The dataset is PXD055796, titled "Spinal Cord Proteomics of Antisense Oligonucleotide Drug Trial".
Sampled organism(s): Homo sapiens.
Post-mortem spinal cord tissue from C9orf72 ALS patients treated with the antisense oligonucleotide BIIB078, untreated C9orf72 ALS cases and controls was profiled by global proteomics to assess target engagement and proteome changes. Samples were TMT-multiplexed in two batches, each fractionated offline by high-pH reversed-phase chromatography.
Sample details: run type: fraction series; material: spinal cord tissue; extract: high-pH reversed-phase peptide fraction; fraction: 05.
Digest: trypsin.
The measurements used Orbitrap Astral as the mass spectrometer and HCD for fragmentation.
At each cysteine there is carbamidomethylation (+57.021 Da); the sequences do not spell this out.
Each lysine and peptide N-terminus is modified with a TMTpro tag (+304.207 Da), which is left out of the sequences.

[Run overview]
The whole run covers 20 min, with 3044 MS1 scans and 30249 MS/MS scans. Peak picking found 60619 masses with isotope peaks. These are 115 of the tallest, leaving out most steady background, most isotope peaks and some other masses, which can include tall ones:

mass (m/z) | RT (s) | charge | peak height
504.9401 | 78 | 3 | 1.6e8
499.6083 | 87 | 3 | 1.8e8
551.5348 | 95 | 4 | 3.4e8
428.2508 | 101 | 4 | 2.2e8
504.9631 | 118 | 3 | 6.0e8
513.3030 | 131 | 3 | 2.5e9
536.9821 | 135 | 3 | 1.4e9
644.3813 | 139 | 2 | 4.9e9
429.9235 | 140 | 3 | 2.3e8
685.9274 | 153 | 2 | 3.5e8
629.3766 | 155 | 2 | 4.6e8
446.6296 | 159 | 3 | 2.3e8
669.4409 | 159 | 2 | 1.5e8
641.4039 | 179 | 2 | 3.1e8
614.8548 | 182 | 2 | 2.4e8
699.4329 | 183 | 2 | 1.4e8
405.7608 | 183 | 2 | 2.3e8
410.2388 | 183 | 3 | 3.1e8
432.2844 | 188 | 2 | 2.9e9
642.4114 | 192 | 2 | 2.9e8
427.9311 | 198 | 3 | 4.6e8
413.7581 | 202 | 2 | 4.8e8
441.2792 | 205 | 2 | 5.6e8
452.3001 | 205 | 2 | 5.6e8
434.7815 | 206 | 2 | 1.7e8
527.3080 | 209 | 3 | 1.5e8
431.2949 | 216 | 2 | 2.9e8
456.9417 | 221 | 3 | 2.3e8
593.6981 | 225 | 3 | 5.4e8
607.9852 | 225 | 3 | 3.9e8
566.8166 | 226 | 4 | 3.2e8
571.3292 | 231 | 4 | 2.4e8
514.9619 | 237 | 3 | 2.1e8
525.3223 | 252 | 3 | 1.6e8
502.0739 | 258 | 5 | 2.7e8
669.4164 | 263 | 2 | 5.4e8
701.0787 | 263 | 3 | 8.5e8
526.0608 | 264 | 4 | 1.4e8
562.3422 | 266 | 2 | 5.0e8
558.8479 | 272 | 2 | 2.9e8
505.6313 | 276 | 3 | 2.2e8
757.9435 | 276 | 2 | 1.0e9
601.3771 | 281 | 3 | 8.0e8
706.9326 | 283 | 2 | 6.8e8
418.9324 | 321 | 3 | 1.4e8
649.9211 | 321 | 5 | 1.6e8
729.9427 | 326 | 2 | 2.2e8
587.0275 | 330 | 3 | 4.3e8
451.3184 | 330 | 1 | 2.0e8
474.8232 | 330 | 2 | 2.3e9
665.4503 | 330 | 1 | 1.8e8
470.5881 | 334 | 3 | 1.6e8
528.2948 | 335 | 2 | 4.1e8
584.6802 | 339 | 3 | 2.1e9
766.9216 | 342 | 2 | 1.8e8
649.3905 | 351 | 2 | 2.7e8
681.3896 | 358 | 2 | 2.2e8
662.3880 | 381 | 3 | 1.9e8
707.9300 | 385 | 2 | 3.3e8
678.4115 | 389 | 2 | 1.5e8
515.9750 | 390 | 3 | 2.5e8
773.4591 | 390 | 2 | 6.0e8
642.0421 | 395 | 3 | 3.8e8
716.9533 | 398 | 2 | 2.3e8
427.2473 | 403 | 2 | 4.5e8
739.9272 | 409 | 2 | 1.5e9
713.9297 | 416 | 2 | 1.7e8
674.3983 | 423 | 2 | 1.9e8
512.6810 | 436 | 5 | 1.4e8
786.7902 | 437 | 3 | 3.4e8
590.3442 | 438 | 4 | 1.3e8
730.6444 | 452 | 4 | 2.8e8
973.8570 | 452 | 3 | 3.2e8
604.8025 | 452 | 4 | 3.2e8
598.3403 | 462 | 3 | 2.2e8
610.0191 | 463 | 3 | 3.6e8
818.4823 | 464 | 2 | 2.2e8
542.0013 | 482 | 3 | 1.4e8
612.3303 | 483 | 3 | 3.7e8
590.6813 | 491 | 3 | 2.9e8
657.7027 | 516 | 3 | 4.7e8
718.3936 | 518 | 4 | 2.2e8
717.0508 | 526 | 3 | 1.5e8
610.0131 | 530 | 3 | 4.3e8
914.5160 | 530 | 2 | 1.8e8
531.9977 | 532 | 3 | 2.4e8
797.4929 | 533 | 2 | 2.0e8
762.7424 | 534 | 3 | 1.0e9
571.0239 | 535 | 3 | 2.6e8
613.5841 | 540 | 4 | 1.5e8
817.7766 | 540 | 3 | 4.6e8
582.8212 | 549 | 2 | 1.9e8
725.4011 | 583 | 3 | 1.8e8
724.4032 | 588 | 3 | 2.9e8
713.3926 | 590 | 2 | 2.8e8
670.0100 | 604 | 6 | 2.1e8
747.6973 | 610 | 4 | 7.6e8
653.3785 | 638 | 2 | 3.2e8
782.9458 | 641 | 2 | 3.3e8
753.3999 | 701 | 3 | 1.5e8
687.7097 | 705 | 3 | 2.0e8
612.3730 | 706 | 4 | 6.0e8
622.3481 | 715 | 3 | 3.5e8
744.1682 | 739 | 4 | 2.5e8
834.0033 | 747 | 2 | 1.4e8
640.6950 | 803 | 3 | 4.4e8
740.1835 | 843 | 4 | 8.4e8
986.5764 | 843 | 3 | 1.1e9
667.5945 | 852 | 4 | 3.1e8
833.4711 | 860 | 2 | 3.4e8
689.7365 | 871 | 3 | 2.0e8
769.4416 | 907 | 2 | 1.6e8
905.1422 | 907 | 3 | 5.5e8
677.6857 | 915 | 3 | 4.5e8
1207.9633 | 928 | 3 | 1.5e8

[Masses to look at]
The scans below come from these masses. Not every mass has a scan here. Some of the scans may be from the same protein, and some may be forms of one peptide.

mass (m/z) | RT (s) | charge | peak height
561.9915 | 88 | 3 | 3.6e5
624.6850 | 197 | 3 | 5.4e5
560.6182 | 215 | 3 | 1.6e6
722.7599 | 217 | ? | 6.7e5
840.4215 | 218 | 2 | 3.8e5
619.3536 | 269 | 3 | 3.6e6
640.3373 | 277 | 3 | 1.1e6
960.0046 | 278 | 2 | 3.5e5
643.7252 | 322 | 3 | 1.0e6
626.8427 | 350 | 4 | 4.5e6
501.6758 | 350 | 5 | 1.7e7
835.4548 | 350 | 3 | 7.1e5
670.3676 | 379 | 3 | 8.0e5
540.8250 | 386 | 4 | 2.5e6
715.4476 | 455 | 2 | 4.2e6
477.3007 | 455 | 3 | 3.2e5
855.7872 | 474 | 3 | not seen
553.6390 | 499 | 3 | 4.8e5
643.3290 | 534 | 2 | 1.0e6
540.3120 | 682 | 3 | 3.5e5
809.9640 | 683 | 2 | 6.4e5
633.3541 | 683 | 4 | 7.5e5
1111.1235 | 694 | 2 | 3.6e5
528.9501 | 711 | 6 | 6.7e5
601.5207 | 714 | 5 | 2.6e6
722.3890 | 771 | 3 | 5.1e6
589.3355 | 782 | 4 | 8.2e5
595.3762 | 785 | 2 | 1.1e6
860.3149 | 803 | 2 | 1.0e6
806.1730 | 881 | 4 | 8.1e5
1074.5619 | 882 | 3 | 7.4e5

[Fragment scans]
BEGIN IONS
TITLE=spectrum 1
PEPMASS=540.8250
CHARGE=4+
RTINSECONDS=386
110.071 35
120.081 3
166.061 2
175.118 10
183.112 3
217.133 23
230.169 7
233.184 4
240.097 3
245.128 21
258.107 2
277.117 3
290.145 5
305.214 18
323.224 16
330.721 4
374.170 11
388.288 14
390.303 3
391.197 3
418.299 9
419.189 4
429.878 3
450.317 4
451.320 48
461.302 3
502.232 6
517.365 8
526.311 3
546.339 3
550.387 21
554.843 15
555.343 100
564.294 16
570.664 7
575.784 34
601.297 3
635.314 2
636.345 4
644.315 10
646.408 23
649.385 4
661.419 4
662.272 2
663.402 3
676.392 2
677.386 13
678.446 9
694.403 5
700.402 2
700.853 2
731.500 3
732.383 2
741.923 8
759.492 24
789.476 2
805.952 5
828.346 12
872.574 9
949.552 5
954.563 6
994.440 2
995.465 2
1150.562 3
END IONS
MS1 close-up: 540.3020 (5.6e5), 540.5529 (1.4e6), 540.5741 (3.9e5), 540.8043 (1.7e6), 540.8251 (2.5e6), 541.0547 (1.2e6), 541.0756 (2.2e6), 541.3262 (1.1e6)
Explained peaks: y1 +K (451.320) | y2 +V (550.387) | y3 +Q (678.446) | y5 +FE (954.563) | y6²⁺ +P (526.311) | b3 +DSG (564.294) | b4 +L (677.386) | b5²⁺ +K (555.343) | b8²⁺ +PFE (741.923) | b9²⁺ +Q (805.952) | y3-NH3 (661.419) | y4-H2O (789.476) | b5-H2O²⁺ (546.339) | a4 (649.385) | internal-PFE (374.170) | internal-PFEQ (502.232) | internal-PFEQV (601.297) | imm(F) (120.081) | tag ion (305.214)
Putative IDs:
1. DSGLKPFEQVK [99%]
Protein: Long-chain-fatty-acid--CoA ligase 1 (ACSL1, P33121)

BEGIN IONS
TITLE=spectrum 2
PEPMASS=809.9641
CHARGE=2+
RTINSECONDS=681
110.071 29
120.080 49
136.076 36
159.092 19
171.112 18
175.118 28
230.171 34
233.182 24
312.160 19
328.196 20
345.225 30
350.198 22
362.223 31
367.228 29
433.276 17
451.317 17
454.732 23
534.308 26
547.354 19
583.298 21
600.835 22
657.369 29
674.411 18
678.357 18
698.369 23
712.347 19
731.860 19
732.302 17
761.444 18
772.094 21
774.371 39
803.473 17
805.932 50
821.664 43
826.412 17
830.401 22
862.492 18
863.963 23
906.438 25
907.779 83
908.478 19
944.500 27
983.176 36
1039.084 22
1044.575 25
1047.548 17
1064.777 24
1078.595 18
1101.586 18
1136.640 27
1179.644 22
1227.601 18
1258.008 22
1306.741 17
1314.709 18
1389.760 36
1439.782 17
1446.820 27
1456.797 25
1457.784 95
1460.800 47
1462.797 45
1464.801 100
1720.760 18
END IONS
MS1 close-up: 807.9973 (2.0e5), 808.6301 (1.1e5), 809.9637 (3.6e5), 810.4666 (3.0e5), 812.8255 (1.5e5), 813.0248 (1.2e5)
Explained peaks: y1 +R (175.118) | y3 +GL (345.225) | y9 (1044.575) | y11²⁺ +GV (600.835) | b5 (674.411) | b6 +S (761.444) | y3-NH3 (328.196) | imm(W) (159.092)
Putative IDs:
1. GGGVVSVVWEGLR [90%]
Protein: Paralemmin-3 (PALM3, A6NDB9)

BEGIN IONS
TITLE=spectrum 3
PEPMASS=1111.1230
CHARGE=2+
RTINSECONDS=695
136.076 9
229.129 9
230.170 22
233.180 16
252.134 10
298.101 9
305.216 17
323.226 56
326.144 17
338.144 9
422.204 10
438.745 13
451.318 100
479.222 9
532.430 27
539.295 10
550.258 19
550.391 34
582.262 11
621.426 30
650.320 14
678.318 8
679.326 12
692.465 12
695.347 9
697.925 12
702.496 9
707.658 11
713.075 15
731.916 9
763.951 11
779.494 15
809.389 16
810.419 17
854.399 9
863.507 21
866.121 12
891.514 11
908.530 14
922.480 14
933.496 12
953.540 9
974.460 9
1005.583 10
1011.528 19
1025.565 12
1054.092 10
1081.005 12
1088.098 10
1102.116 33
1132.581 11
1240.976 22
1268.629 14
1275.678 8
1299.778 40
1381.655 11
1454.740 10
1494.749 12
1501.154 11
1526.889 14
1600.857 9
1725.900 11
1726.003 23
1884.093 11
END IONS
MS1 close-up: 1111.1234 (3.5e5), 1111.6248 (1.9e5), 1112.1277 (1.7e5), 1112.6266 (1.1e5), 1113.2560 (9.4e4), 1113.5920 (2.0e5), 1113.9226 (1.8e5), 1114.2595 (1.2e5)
Explained peaks: y1 +K (451.318) | y2 +V (550.391) | y3 +A (621.426) | y4 +A (692.465) | y5 +S (779.494) | y6 +E (908.530) | b14 (1600.857) | y6-NH3 (891.514) | prec-H2O²⁺ (1102.116) | tag ion (305.216)
Putative IDs:
1. PGGNLGAQNLSESAAVK [90%]
Protein: Parkinson disease protein 7 (PARK7, Q99497)

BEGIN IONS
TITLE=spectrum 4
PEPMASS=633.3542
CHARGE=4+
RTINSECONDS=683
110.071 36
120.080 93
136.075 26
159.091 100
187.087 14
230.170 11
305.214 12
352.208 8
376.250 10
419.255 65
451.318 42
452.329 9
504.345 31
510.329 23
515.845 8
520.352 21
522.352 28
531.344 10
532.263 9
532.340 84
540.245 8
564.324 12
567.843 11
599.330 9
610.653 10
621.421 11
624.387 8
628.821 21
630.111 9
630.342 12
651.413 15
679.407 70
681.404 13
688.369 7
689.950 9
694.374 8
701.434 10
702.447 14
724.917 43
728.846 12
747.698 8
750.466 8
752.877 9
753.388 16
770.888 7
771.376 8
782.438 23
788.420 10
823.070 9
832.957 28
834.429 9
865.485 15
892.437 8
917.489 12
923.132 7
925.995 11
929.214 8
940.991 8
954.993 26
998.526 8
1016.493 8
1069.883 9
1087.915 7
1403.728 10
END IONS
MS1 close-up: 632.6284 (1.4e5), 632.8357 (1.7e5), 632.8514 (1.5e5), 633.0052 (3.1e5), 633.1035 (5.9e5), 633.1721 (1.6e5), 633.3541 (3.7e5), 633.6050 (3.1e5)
Explained peaks: y1 +K (451.318) | y2 +A (522.352) | y3 +V (621.421) | y4 +E (750.466) | y6²⁺ +RI (510.329) | y7²⁺ +D (567.843) | y8²⁺ +L (624.387) | y9²⁺ +N (681.404) | y10²⁺ +S (724.917) | y11²⁺ +D (782.438) | y12²⁺ +T (832.957) | y13²⁺ +W (925.995) | b1 +N (419.255) | b2 +I (532.340) | b3 +F (679.407) | b4 +W (865.485) | b13²⁺ (954.993) | y13-NH3²⁺ (917.489) | a2 (504.345) | a3 (651.413) | imm(F) (120.080) | imm(W) (159.091) | tag ion (305.214)
Putative IDs:
1. NIFWTDSNLDRIEVAK at M+1 [99%]
Protein: Nidogen-1 (NID1, P14543)

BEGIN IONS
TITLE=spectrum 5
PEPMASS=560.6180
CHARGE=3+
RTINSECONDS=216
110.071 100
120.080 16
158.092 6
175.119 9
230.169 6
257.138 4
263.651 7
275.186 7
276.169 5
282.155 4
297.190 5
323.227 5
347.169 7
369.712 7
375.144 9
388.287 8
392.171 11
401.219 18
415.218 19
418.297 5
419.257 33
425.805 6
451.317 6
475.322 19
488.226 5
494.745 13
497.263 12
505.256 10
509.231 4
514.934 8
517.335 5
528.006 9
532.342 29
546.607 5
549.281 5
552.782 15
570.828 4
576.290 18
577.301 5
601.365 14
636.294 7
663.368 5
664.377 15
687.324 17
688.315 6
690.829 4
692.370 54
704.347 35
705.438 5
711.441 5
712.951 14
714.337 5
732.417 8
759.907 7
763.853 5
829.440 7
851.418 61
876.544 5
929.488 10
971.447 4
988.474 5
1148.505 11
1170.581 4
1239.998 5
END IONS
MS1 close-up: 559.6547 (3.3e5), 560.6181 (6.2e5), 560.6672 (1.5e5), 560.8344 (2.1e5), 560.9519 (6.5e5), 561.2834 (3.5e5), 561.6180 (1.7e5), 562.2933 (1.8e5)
Explained peaks: y1 +R (175.119) | y3 +GC (392.171) | y4 +L (505.256) | y5 +A (576.290) | y6 +Q (704.347) | y7 +F (851.418) | y8 +H (988.474) | y8²⁺ (494.745) | y9 +C (1148.505) | b1 +N (419.257) | b2 +L (532.342) | b3 +C (692.370) | b4 +H (829.440) | b4²⁺ (415.218) | b6²⁺ +FQ (552.782) | y1-NH3 (158.092) | y3-NH3 (375.144) | y4-NH3 (488.226) | y6-NH3 (687.324) | y8-NH3 (971.447) | a3 (664.377) | internal-FQA (347.169) | imm(H) (110.071) | imm(F) (120.080)
Putative IDs:
1. NLCHFQALGCR [99%]
Protein: Pyrroline-5-carboxylate reductase 3 (PYCR3, Q53H96)

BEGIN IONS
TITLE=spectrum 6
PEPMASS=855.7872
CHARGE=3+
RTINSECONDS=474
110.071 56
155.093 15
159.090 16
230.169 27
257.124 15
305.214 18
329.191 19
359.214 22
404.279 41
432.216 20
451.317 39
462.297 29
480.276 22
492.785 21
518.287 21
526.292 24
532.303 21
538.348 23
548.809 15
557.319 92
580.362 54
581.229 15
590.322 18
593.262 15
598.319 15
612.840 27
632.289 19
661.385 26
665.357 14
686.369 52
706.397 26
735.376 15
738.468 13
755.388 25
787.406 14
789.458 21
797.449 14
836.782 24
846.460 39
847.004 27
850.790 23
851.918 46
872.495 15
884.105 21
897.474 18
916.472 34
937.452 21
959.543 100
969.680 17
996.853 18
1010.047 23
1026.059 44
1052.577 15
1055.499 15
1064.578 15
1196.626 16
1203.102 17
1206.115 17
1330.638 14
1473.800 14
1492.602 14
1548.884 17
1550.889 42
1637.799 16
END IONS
Explained peaks: y1 +K (451.317) | y2 +E (580.362) | y3²⁺ +H (359.214) | y6²⁺ +AQF (532.303) | y9²⁺ +QFM (735.376) | b1 +V (404.279) | b3 +QE (661.385) | b5 +AN (846.460) | b6 +I (959.543) | b7²⁺ +H (548.809) | b8²⁺ +Q (612.840) | b9²⁺ +F (686.369) | b11²⁺ +MA (787.406) | b13-NH3²⁺ (916.472) | imm(H) (110.071) | tag ion (305.214)
Putative IDs:
1. VQEANIHQFMAQFHEK [99%]
Protein: Ubiquitin conjugation factor E4 A (UBE4A, Q14139)

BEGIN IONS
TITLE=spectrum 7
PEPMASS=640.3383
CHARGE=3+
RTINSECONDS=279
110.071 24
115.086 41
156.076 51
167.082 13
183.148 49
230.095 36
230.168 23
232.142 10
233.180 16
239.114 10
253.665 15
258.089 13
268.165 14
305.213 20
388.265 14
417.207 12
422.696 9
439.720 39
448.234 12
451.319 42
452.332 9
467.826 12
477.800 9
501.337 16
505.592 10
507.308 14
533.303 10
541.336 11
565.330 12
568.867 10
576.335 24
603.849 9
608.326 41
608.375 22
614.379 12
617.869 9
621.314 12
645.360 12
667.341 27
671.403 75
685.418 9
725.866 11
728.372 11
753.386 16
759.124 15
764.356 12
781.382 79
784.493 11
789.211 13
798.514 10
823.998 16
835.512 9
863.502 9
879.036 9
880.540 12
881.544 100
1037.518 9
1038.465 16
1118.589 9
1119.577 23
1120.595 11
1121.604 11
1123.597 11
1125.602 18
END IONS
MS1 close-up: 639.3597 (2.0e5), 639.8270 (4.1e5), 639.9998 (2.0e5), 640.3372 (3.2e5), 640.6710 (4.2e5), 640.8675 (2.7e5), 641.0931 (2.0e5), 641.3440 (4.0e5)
Explained peaks: y1 +K (451.319) | y2 +Y (614.379) | y3 +G (671.403) | y4 +L (784.493) | y5 +P (881.544) | b2 +TT (507.308) | b3 +C (667.341) | b4 +N (781.382) | b6 +PC (1038.465) | y7-NH3 (1121.604) | b4-NH3 (764.356) | a4 (753.386) | internal-PLG (268.165) | tag ion (305.213)
Putative IDs:
1. TTCNPCPLGYK [99%]
Protein: von Willebrand factor (VWF, P04275)

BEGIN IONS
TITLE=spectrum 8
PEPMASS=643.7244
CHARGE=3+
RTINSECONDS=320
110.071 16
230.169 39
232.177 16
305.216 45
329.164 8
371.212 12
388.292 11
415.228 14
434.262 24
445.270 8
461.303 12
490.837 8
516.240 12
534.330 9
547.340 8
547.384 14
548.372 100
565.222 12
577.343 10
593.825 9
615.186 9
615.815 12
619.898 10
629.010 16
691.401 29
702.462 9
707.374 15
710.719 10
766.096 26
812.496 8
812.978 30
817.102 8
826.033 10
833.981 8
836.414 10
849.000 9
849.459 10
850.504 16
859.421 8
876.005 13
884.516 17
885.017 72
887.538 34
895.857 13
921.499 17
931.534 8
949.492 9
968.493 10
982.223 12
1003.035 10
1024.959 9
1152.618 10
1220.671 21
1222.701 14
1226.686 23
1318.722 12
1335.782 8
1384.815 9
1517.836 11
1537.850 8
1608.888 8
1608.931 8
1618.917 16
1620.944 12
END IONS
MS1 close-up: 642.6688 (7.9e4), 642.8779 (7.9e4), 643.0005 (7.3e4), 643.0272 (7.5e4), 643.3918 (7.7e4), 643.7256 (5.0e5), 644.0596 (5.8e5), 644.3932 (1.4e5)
Explained peaks: y2 +PK (548.372) | y3²⁺ +K (490.837) | y4²⁺ +L (547.384) | b1 +E (434.262) | b2 +L (547.340) | b3 +C (707.374) | b4 +E (836.414) | b5 +L (949.492) | b6²⁺ +K (691.401) | a5 (921.499) | tag ion (305.216)
Putative IDs:
1. ELCELKPK [99%]
Protein: Cysteine and histidine-rich domain-containing protein 1 (CHORDC1, Q9UHD1)

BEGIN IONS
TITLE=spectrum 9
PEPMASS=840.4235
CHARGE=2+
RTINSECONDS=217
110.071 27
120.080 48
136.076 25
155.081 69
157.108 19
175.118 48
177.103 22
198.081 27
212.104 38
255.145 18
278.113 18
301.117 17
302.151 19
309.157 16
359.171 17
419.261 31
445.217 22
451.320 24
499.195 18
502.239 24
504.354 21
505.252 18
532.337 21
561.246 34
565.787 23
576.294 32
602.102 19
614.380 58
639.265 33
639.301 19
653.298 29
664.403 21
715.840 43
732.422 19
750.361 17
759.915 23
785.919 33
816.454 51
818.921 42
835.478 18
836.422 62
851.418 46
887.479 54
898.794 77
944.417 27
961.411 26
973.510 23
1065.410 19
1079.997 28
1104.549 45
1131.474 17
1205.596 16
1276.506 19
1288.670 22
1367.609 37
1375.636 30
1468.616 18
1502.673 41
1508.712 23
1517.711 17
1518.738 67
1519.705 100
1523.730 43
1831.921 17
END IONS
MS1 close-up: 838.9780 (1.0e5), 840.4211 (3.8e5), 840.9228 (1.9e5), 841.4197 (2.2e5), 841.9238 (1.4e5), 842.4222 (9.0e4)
Same neutral mass as scan 5, at another charge and at about the same time. Recurring here: scan 5's b1, b2, y1, y4, y5 and y7.
Explained peaks: y1 +R (175.118) | y4 +LGC (505.252) | y5 +A (576.294) | y7 +FQ (851.418) | b1 +N (419.261) | b2 +L (532.337) | b6 (1104.549) | b8 +AL (1288.670) | y1-H2O (157.108) | y9-NH3 (1131.474) | imm(H) (110.071) | imm(F) (120.080)
Putative IDs:
1. NLCHFQALGCR [99%]
Protein: Pyrroline-5-carboxylate reductase 3 (PYCR3, Q53H96)

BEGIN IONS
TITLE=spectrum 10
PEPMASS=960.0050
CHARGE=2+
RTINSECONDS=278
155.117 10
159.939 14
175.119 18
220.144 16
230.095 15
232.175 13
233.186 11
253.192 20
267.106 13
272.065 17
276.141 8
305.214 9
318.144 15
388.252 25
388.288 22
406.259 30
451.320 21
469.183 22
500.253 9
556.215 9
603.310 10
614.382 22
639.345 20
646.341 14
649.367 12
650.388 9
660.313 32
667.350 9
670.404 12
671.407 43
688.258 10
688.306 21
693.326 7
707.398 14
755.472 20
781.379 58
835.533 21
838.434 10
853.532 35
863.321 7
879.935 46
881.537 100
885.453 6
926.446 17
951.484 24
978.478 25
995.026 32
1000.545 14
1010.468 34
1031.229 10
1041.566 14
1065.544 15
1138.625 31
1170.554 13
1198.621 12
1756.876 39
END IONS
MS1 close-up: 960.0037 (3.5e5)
Same neutral mass as scan 7, in a different charge state and at about the same time. Recurring here: that scan's b3, b4, y1, y2, y3 and y5.
Explained peaks: y1 +K (451.320) | y2 +Y (614.382) | y3 +G (671.407) | y5 +PL (881.537) | y6 +C (1041.566) | y7 +P (1138.625) | b1 +T (406.259) | b3 +TC (667.350) | b4 +N (781.379) | a3 (639.345) | prec-NH3²⁺ (951.484) | internal-NPCP (469.183) | tag ion (305.214)
Putative IDs:
1. TTCNPCPLGYK [99%]
Protein: von Willebrand factor (VWF, P04275)

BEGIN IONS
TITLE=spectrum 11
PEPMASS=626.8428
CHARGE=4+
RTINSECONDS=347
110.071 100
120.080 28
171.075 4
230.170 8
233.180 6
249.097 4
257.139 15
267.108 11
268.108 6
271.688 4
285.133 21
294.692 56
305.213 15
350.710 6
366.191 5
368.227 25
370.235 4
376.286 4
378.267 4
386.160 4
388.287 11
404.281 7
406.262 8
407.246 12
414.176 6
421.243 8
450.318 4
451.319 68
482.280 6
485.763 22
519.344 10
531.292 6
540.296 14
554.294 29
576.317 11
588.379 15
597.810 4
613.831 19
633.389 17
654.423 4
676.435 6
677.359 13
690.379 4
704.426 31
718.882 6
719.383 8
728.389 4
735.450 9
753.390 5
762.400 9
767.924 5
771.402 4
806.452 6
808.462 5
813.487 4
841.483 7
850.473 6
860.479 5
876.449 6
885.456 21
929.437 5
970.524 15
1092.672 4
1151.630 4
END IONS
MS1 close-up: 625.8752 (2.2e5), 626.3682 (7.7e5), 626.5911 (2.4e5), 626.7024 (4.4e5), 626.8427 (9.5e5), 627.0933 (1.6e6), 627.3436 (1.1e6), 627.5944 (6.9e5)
Explained peaks: y1 +K (451.319) | y2 +H (588.379) | y2²⁺ (294.692) | y3 +F (735.450) | y3²⁺ (368.227) | y4 +D (850.473) | y5²⁺ +L (482.280) | y7 +TS (1151.630) | y7²⁺ (576.317) | y10²⁺ +HFV (767.924) | b1 +T (406.262) | b2 +L (519.344) | b3 +N (633.389) | b4 +A (704.426) | b5 +H (841.483) | b5²⁺ (421.243) | b6 +E (970.524) | b6²⁺ (485.763) | b7²⁺ +H (554.294) | b9²⁺ +FV (677.359) | b11²⁺ +TS (771.402) | b13²⁺ +LD (885.456) | y9-H2O²⁺ (690.379) | b10-H2O²⁺ (718.882) | b10-NH3²⁺ (719.383) | b11-H2O²⁺ (762.400) | b13-H2O²⁺ (876.449) | a1 (378.267) | a5 (813.487) | internal-HE-H2O (249.097) | internal-HF-CO (257.139) | internal-HE (267.108) | internal-HF (285.133) | internal-EHF (414.176) | imm(H) (110.071) | imm(F) (120.080) | tag ion (305.213)
Putative IDs:
1. TLNAHEHFVTSLDFHK [99%]
Protein: Platelet-activating factor acetylhydrolase IB subunit beta (PAFAH1B1, P43034)

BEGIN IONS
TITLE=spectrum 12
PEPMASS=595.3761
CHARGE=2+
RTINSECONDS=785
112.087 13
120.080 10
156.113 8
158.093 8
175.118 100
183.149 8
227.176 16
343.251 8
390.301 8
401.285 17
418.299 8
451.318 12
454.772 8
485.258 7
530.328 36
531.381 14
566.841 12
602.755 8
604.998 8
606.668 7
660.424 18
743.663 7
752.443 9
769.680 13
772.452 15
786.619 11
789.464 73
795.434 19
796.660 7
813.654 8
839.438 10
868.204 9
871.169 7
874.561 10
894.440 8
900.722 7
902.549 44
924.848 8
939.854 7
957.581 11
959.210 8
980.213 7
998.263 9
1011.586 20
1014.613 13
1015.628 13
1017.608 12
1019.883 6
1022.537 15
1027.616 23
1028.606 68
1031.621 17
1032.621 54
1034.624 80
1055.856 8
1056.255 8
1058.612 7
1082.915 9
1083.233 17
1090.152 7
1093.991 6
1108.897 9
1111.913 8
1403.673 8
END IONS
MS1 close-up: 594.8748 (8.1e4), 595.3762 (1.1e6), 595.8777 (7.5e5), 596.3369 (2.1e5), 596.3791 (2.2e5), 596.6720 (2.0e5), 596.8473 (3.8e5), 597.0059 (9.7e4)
Explained peaks: y1 +R (175.118) | y3 +II (401.285) | y4 +E (530.328) | y6 +LE (772.452) | b1 +I (418.299) | b2 +L (531.381) | b3 +E (660.424) | b4 +E (789.464) | b5 +I (902.549) | b6 +I (1015.628) | y1-NH3 (158.093) | a1 (390.301) | internal-LEEI (485.258) | imm(R-NH3) (112.087)
Putative IDs:
1. ILEEIIR [80%]
2. LLEELLR [5%]
3. LLEELIR [5%]
4. ILEELLR [5%]
These differ only by I and L, which have the same mass.
Protein: 7-methylguanosine phosphate-specific 5'-nucleotidase (NT5C3B, Q969T7) (or a close relative)

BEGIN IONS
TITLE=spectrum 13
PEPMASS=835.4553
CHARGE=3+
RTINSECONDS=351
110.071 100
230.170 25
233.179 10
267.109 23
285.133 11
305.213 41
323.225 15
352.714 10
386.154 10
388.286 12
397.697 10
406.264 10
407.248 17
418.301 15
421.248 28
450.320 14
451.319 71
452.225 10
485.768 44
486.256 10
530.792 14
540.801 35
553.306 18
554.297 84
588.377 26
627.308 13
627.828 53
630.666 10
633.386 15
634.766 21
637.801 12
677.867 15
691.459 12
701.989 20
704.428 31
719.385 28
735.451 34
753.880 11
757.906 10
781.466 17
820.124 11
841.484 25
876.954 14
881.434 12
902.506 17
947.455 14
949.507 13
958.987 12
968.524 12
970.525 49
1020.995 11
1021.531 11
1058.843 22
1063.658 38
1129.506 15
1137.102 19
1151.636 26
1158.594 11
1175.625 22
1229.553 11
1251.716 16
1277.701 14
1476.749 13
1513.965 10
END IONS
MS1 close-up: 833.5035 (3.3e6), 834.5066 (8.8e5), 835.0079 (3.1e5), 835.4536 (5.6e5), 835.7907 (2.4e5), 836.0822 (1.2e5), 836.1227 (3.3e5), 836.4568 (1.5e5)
The same neutral mass as scan 11, in a different charge state and at about the same time. Recurring here: scan 11's b5²⁺, b6, b6²⁺, b7²⁺, y1, y2, y3 and y7.
Explained peaks: y1 +K (451.319) | y2 +H (588.377) | y3 +F (735.451) | y7 (1151.636) | b1 +T (406.264) | b3 +LN (633.386) | b4 +A (704.428) | b5 +H (841.484) | b5²⁺ (421.248) | b6 +E (970.525) | b6²⁺ (485.768) | b7²⁺ +H (554.297) | b8²⁺ +F (627.828) | b14²⁺ (958.987) | b10-NH3²⁺ (719.385) | b13-NH3²⁺ (876.954) | internal-HE (267.109) | internal-HF (285.133) | imm(H) (110.071) | tag ion (305.213)
Putative IDs:
1. TLNAHEHFVTSLDFHK [99%]
Protein: Platelet-activating factor acetylhydrolase IB subunit beta (PAFAH1B1, P43034)

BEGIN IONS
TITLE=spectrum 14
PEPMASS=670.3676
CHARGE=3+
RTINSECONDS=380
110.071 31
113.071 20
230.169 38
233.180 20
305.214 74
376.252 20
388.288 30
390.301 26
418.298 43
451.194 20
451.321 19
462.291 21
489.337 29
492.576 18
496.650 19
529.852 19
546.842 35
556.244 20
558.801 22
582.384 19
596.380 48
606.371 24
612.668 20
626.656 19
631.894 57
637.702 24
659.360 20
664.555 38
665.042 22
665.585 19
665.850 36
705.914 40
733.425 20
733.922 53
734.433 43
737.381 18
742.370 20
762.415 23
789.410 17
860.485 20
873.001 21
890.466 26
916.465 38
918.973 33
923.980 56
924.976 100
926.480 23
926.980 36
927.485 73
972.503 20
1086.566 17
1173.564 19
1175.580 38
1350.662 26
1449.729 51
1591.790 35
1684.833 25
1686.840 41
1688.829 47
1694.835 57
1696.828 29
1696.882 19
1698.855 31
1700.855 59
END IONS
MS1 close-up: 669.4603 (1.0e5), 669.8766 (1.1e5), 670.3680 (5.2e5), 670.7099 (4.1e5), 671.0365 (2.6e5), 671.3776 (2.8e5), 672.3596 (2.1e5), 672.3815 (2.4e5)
Explained peaks: none made
Putative IDs: no peptide assigned

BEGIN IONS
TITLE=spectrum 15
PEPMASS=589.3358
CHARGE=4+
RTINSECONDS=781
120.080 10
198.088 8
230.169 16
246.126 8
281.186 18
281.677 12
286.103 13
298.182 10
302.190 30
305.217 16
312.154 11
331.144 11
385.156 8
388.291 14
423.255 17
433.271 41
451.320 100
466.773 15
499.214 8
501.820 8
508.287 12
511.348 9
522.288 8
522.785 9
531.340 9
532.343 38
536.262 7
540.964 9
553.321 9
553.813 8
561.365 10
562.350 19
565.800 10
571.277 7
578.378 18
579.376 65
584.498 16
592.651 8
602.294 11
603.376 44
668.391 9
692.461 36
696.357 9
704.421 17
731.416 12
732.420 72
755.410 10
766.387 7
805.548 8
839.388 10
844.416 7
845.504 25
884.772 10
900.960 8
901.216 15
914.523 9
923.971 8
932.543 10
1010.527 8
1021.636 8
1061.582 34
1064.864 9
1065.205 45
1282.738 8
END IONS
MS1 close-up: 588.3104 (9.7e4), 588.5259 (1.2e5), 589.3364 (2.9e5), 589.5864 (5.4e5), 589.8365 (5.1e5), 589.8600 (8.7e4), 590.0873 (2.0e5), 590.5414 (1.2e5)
Explained peaks: y1 +K (451.320) | y2 +Q (579.376) | y3 +I (692.461) | y4 +L (805.548) | y11²⁺ (755.410) | b1 +Q (433.271) | b2 +V (532.343) | b3 +A (603.376) | b4 +E (732.420) | b5 +L (845.504) | b6 +S (932.543) | b7 +E (1061.582) | y2-H2O (561.365) | y2-NH3 (562.350) | y2-NH3²⁺ (281.677) | y7-H2O²⁺ (501.820) | b6-H2O (914.523) | a4 (704.421) | internal-CIG (331.144)
Putative IDs:
1. QVAELSECIGSALIQK [99%]
Protein: Long-chain-fatty-acid--CoA ligase 1 (ACSL1, P33121)

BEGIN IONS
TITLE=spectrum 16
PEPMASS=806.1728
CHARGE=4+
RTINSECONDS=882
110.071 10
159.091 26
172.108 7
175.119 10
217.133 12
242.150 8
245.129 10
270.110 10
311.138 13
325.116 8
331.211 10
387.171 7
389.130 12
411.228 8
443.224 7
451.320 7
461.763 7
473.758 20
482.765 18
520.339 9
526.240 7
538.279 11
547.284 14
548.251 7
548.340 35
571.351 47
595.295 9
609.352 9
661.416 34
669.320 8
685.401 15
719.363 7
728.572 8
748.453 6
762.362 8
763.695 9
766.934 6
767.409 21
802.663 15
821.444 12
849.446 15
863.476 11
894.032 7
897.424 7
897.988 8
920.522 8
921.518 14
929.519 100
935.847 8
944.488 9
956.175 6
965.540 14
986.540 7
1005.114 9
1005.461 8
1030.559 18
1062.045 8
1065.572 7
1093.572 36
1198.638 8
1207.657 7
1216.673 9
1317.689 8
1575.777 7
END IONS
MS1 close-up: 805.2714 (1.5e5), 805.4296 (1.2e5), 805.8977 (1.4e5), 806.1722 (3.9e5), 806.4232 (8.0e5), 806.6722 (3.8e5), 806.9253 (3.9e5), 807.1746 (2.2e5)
Explained peaks: y1 +R (175.119) | y5 (571.351) | y6 +N (685.401) | y8 +PF (929.519) | y9 +T (1030.559) | y11 +TW (1317.689) | y14 +SNG (1575.777) | y17²⁺ +QAL (944.488) | b3 +SGV (548.340) | b4 +I (661.416) | b5 +S (748.453) | b6 +D (863.476) | b8 +TE (1093.572) | y10-H2O (1198.638) | a3 (520.339) | a8 (1065.572) | internal-PF-CO (217.133) | internal-LQ (242.150) | internal-PF (245.129) | imm(W) (159.091)
Putative IDs:
1. SGVISDTELQQALSNGTWTPFNPVTVR [99%]
Protein: Programmed cell death protein 6 (PDCD6, O75340)

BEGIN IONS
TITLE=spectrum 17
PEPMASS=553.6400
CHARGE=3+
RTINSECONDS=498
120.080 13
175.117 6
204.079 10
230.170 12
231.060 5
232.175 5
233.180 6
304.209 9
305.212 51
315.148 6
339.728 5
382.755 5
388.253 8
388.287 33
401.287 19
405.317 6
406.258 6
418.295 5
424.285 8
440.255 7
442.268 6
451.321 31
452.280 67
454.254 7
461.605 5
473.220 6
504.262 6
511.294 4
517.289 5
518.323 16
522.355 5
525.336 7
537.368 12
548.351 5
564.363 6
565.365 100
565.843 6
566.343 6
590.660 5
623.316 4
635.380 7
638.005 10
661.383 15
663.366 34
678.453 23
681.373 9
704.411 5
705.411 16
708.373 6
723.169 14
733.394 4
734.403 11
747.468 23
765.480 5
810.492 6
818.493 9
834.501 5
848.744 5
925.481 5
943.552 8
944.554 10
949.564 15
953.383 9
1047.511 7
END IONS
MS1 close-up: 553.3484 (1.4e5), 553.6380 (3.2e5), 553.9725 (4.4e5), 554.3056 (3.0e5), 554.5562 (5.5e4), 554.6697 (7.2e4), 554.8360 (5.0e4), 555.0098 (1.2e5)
Explained peaks: y1 +K (451.321) | y2 +D (566.343) | y3 +D[Dehydrated] (663.366) | y4 +A (734.403) | b1 +F (452.280) | b2 +I (565.365) | b3 +L (678.453) | b4 +S (765.480) | b4-H2O (747.468) | a1 (424.285) | a2 (537.368) | imm(F) (120.080) | tag ion (305.212)
Putative IDs:
1. FILSCAD[Dehydrated]DK [70%]
2. FILS[Dehydrated]CADDK [10%]
3. anything else [20%]
These differ only in where the modification sits.
Protein: Platelet-activating factor acetylhydrolase IB subunit beta (PAFAH1B1, P43034)

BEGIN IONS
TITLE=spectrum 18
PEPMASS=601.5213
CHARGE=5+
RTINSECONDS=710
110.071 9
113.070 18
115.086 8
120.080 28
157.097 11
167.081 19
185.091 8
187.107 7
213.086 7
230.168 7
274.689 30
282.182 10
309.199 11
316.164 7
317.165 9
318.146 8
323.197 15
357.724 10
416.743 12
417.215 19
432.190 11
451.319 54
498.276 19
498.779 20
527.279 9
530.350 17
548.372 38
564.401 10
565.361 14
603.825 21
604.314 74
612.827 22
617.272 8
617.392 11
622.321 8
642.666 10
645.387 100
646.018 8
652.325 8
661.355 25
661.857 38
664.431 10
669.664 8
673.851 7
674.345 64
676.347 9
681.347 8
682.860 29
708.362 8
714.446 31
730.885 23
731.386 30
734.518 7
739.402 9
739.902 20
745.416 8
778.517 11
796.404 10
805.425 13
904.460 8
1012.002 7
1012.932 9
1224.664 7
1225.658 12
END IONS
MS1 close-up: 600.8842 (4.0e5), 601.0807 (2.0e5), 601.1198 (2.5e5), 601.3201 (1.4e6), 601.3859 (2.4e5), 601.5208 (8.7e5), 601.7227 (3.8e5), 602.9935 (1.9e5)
Explained peaks: none made
Putative IDs: not identified

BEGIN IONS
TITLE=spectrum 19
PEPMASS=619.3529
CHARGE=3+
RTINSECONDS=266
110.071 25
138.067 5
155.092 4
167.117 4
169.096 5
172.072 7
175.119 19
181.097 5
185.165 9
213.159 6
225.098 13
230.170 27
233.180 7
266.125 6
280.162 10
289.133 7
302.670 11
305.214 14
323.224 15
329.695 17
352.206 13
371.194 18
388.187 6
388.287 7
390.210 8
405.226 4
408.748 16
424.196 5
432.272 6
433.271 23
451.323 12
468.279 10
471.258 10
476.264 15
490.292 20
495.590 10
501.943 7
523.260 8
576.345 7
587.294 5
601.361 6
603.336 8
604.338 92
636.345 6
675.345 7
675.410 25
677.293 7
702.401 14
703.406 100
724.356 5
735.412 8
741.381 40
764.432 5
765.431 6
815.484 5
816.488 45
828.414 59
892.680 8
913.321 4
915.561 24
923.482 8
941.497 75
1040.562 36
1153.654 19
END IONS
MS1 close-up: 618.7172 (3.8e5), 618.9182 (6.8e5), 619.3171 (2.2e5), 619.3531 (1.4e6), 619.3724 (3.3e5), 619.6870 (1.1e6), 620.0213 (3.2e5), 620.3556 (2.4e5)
Explained peaks: y1 +R (175.119) | y3 +VM (405.226) | y4 +A (476.264) | y5²⁺ +Q (302.670) | y6 +H (741.381) | y6²⁺ (371.194) | y7 +S (828.414) | y8 +I (941.497) | y8²⁺ (471.258) | y9 +V (1040.562) | y10 +L (1153.654) | b1 +Q (433.271) | b2 +G (490.292) | b3 +N (604.338) | b4 +V (703.406) | b5 +L (816.488) | b6 +V (915.561) | y2-NH3 (289.133) | y5-NH3 (587.294) | y6-NH3 (724.356) | y8-H2O (923.482) | a3 (576.345) | a4 (675.410) | internal-GN (172.072) | internal-VL-CO (185.165) | internal-VL (213.159) | internal-SH (225.098) | internal-HQ (266.125) | internal-SHQA (424.196) | imm(H) (110.071) | tag ion (305.214)
Putative IDs:
1. QGNVLVISHQAVMR [99%]
Protein: 6-phosphofructo-2-kinase/fructose-2,6-bisphosphatase 2 (PFKFB2, O60825)

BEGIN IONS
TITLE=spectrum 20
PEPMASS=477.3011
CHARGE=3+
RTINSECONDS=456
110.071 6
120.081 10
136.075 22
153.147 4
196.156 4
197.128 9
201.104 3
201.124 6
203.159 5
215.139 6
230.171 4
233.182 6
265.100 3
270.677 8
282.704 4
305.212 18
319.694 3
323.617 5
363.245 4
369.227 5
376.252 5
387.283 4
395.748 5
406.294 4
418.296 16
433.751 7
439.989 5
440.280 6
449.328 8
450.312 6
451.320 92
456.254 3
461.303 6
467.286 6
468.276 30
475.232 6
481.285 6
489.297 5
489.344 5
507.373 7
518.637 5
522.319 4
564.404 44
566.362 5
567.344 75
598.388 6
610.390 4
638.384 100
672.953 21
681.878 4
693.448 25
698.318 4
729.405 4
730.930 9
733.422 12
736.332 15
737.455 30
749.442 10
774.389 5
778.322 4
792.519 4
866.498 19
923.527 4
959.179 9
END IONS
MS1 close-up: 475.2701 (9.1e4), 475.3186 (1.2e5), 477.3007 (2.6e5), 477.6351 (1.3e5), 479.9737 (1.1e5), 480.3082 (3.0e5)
Explained peaks: y1 +K (451.320) | y2 +L (564.404) | y2²⁺ (282.704) | y3 +E (693.448) | y4 +V (792.519) | b1 +Y (468.276) | b2 +V (567.344) | b3 +A (638.384) | b4 +V (737.455) | b5 +E (866.498) | a1 (440.280) | a3 (610.390) | imm(Y) (136.075) | tag ion (305.212)
Putative IDs:
1. YVAVELK [99%]
Protein: Protein canopy homolog 3 (CNPY3, Q9BT09)

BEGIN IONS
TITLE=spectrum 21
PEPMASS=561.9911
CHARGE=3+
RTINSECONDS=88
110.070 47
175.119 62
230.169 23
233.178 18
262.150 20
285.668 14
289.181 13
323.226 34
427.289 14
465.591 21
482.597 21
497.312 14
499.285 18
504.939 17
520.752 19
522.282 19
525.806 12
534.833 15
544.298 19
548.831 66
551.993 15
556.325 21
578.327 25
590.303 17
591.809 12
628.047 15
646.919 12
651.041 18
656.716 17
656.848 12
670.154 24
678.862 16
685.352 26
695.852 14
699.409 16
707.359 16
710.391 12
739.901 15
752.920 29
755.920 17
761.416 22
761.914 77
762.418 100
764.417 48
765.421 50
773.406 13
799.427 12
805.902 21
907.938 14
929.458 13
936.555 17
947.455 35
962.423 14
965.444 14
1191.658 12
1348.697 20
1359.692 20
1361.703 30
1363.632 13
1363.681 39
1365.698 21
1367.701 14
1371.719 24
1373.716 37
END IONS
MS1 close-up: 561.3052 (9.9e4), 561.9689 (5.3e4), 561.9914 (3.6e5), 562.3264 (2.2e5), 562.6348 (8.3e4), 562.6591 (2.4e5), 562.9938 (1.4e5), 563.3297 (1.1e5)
Explained peaks: y1 +R (175.119) | y2 +S (262.150) | y10 (947.455) | b6²⁺ (548.831) | y10-H2O (929.458) | prec-NH3³⁺ (556.325)
Putative IDs:
1. KGSSGAPQTSR [90%]
Protein: Sickle tail protein homolog (KIAA1217, Q5T5P2)

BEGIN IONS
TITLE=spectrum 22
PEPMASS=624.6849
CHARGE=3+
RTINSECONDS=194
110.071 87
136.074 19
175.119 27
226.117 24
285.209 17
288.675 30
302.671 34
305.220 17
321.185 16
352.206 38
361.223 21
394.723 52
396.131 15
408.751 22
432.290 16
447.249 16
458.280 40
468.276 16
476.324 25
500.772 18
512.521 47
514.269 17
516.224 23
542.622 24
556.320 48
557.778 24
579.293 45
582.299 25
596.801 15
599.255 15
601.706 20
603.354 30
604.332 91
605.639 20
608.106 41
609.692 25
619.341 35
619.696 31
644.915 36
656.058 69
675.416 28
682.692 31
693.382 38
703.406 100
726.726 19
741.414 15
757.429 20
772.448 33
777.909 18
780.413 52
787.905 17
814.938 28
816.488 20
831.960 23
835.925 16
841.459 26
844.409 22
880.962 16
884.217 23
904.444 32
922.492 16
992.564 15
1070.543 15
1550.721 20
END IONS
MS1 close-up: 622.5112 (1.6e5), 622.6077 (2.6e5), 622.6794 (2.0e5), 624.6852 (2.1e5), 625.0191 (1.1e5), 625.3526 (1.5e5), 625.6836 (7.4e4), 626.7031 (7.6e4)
Relative to scan 19, this peptide measures about 16.00 Da heavier. The peaks in common include that scan's b3, b4, b5 and y1. Moved by the same mass: scan 19's y7 to 844.409.
Explained peaks: y1 +R (175.119) | y7 (844.409) | b3 +QGN (604.332) | b4 +V (703.406) | b5 +L (816.488) | y5-CH4SO (556.320) | y6-CH4SO (693.382) | y7-CH4SO (780.413) | y9-CH4SO (992.564) | prec-CH4SO³⁺ (603.354) | imm(H) (110.071)
Putative IDs:
1. QGNVLVISHQAVM[Oxidation]R [90%]
Protein: 6-phosphofructo-2-kinase/fructose-2,6-bisphosphatase 2 (PFKFB2, O60825)

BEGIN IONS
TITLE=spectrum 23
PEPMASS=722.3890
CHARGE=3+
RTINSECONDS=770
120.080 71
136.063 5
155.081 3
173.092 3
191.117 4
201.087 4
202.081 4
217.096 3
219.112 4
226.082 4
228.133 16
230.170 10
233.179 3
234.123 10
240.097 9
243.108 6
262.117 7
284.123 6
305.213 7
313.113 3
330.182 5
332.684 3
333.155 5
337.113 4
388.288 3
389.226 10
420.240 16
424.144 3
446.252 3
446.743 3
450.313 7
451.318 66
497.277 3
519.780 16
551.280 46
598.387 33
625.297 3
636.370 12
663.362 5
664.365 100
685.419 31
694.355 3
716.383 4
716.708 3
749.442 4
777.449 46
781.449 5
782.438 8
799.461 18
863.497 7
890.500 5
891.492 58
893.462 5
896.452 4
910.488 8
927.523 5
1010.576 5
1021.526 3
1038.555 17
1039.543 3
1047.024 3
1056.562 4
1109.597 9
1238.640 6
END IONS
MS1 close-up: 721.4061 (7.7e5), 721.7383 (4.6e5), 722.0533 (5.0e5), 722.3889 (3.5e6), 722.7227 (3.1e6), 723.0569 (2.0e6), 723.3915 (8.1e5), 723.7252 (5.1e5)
Explained peaks: y1 +K (451.318) | y2 +F (598.387) | y3 +S (685.419) | y4 +N (799.461) | y5 +Q (927.523) | y6 +E (1056.562) | b1 +D (420.240) | b2 +M (551.280) | b3 +I (664.365) | b4 +L (777.449) | b5 +N (891.492) | b6 +F (1038.555) | b7 +A (1109.597) | b8 +E (1238.640) | y4-H2O (781.449) | y4-NH3 (782.438) | y5-NH3 (910.488) | y6-NH3 (1039.543) | y6-H2O²⁺ (519.780) | b6-NH3 (1021.526) | a3 (636.370) | a5 (863.497) | prec-H2O³⁺ (716.383) | prec-NH3³⁺ (716.708) | internal-AE-CO (173.092) | internal-FA-CO (191.117) | internal-AE (201.087) | internal-NS (202.081) | internal-FA (219.112) | internal-LN (228.133) | internal-NF-CO (234.123) | internal-QN (243.108) | internal-NF (262.117) | internal-NFA (333.155) | imm(F) (120.080) | tag ion (305.213)
Putative IDs:
1. DMILNFAEQNSFK [99%]
Protein: 6-phosphofructo-2-kinase/fructose-2,6-bisphosphatase 2 (PFKFB2, O60825)

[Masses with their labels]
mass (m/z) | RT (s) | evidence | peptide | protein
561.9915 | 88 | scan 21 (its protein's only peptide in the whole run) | KGSSGAPQTSR | KIAA1217 (rests on one peptide)
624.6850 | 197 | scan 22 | QGNVLVISHQAVM[Oxidation]R | PFKFB2
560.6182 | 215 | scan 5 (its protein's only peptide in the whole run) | NLCHFQALGCR | PYCR3 (rests on one peptide)
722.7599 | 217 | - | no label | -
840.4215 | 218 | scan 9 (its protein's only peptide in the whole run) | NLCHFQALGCR | PYCR3 (rests on one peptide)
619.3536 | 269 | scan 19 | QGNVLVISHQAVMR | PFKFB2
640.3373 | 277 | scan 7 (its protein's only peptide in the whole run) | TTCNPCPLGYK | VWF (rests on one peptide)
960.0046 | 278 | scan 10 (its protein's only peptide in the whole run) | TTCNPCPLGYK | VWF (rests on one peptide)
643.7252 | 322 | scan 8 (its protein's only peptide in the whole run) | ELCELKPK | CHORDC1 (rests on one peptide)
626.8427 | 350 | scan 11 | TLNAHEHFVTSLDFHK | PAFAH1B1
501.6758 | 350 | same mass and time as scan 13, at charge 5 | TLNAHEHFVTSLDFHK | PAFAH1B1
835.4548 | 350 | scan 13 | TLNAHEHFVTSLDFHK | PAFAH1B1
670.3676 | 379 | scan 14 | no label | -
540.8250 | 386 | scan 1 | DSGLKPFEQVK | ACSL1
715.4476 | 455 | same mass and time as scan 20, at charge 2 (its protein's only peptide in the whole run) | YVAVELK | CNPY3 (rests on one peptide)
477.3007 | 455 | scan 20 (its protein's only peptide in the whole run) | YVAVELK | CNPY3 (rests on one peptide)
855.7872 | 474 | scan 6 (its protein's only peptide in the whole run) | VQEANIHQFMAQFHEK | UBE4A (rests on one peptide)
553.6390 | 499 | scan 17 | FILSCAD[Dehydrated]DK (site uncertain) | PAFAH1B1
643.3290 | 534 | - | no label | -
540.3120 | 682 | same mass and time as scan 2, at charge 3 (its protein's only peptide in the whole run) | GGGVVSVVWEGLR | PALM3 (rests on one peptide)
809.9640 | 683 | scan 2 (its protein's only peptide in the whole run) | GGGVVSVVWEGLR | PALM3 (rests on one peptide)
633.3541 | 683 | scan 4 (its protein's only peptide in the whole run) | NIFWTDSNLDRIEVAK at M+1 | NID1 (rests on one peptide)
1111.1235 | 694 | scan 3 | PGGNLGAQNLSESAAVK | PARK7
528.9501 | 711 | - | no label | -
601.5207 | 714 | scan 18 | no label | -
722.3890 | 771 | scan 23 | DMILNFAEQNSFK | PFKFB2
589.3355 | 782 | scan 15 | QVAELSECIGSALIQK | ACSL1
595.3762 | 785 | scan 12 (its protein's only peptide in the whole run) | ILEEIIR (I or L uncertain) | NT5C3B (or a close relative) (rests on one peptide)
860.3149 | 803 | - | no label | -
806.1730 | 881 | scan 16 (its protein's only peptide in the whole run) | SGVISDTELQQALSNGTWTPFNPVTVR | PDCD6 (rests on one peptide)
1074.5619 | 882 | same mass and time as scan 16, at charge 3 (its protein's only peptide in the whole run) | SGVISDTELQQALSNGTWTPFNPVTVR | PDCD6 (rests on one peptide)

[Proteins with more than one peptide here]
- Scans 1 and 15: 2 peptides of Long-chain-fatty-acid--CoA ligase 1 (ACSL1, P33121). These scans cover residues 125-140 and 644-654 of its 698 residues.
- Scans 11, 13 and 17: 2 peptides of Platelet-activating factor acetylhydrolase IB subunit beta (PAFAH1B1, P43034). These scans cover residues 352-360 and 375-390 of its 410 residues.
- Scans 19, 22 and 23: 2 peptides of 6-phosphofructo-2-kinase/fructose-2,6-bisphosphatase 2 (PFKFB2, O60825). These scans cover residues 138-150 and 383-396 of its 505 residues.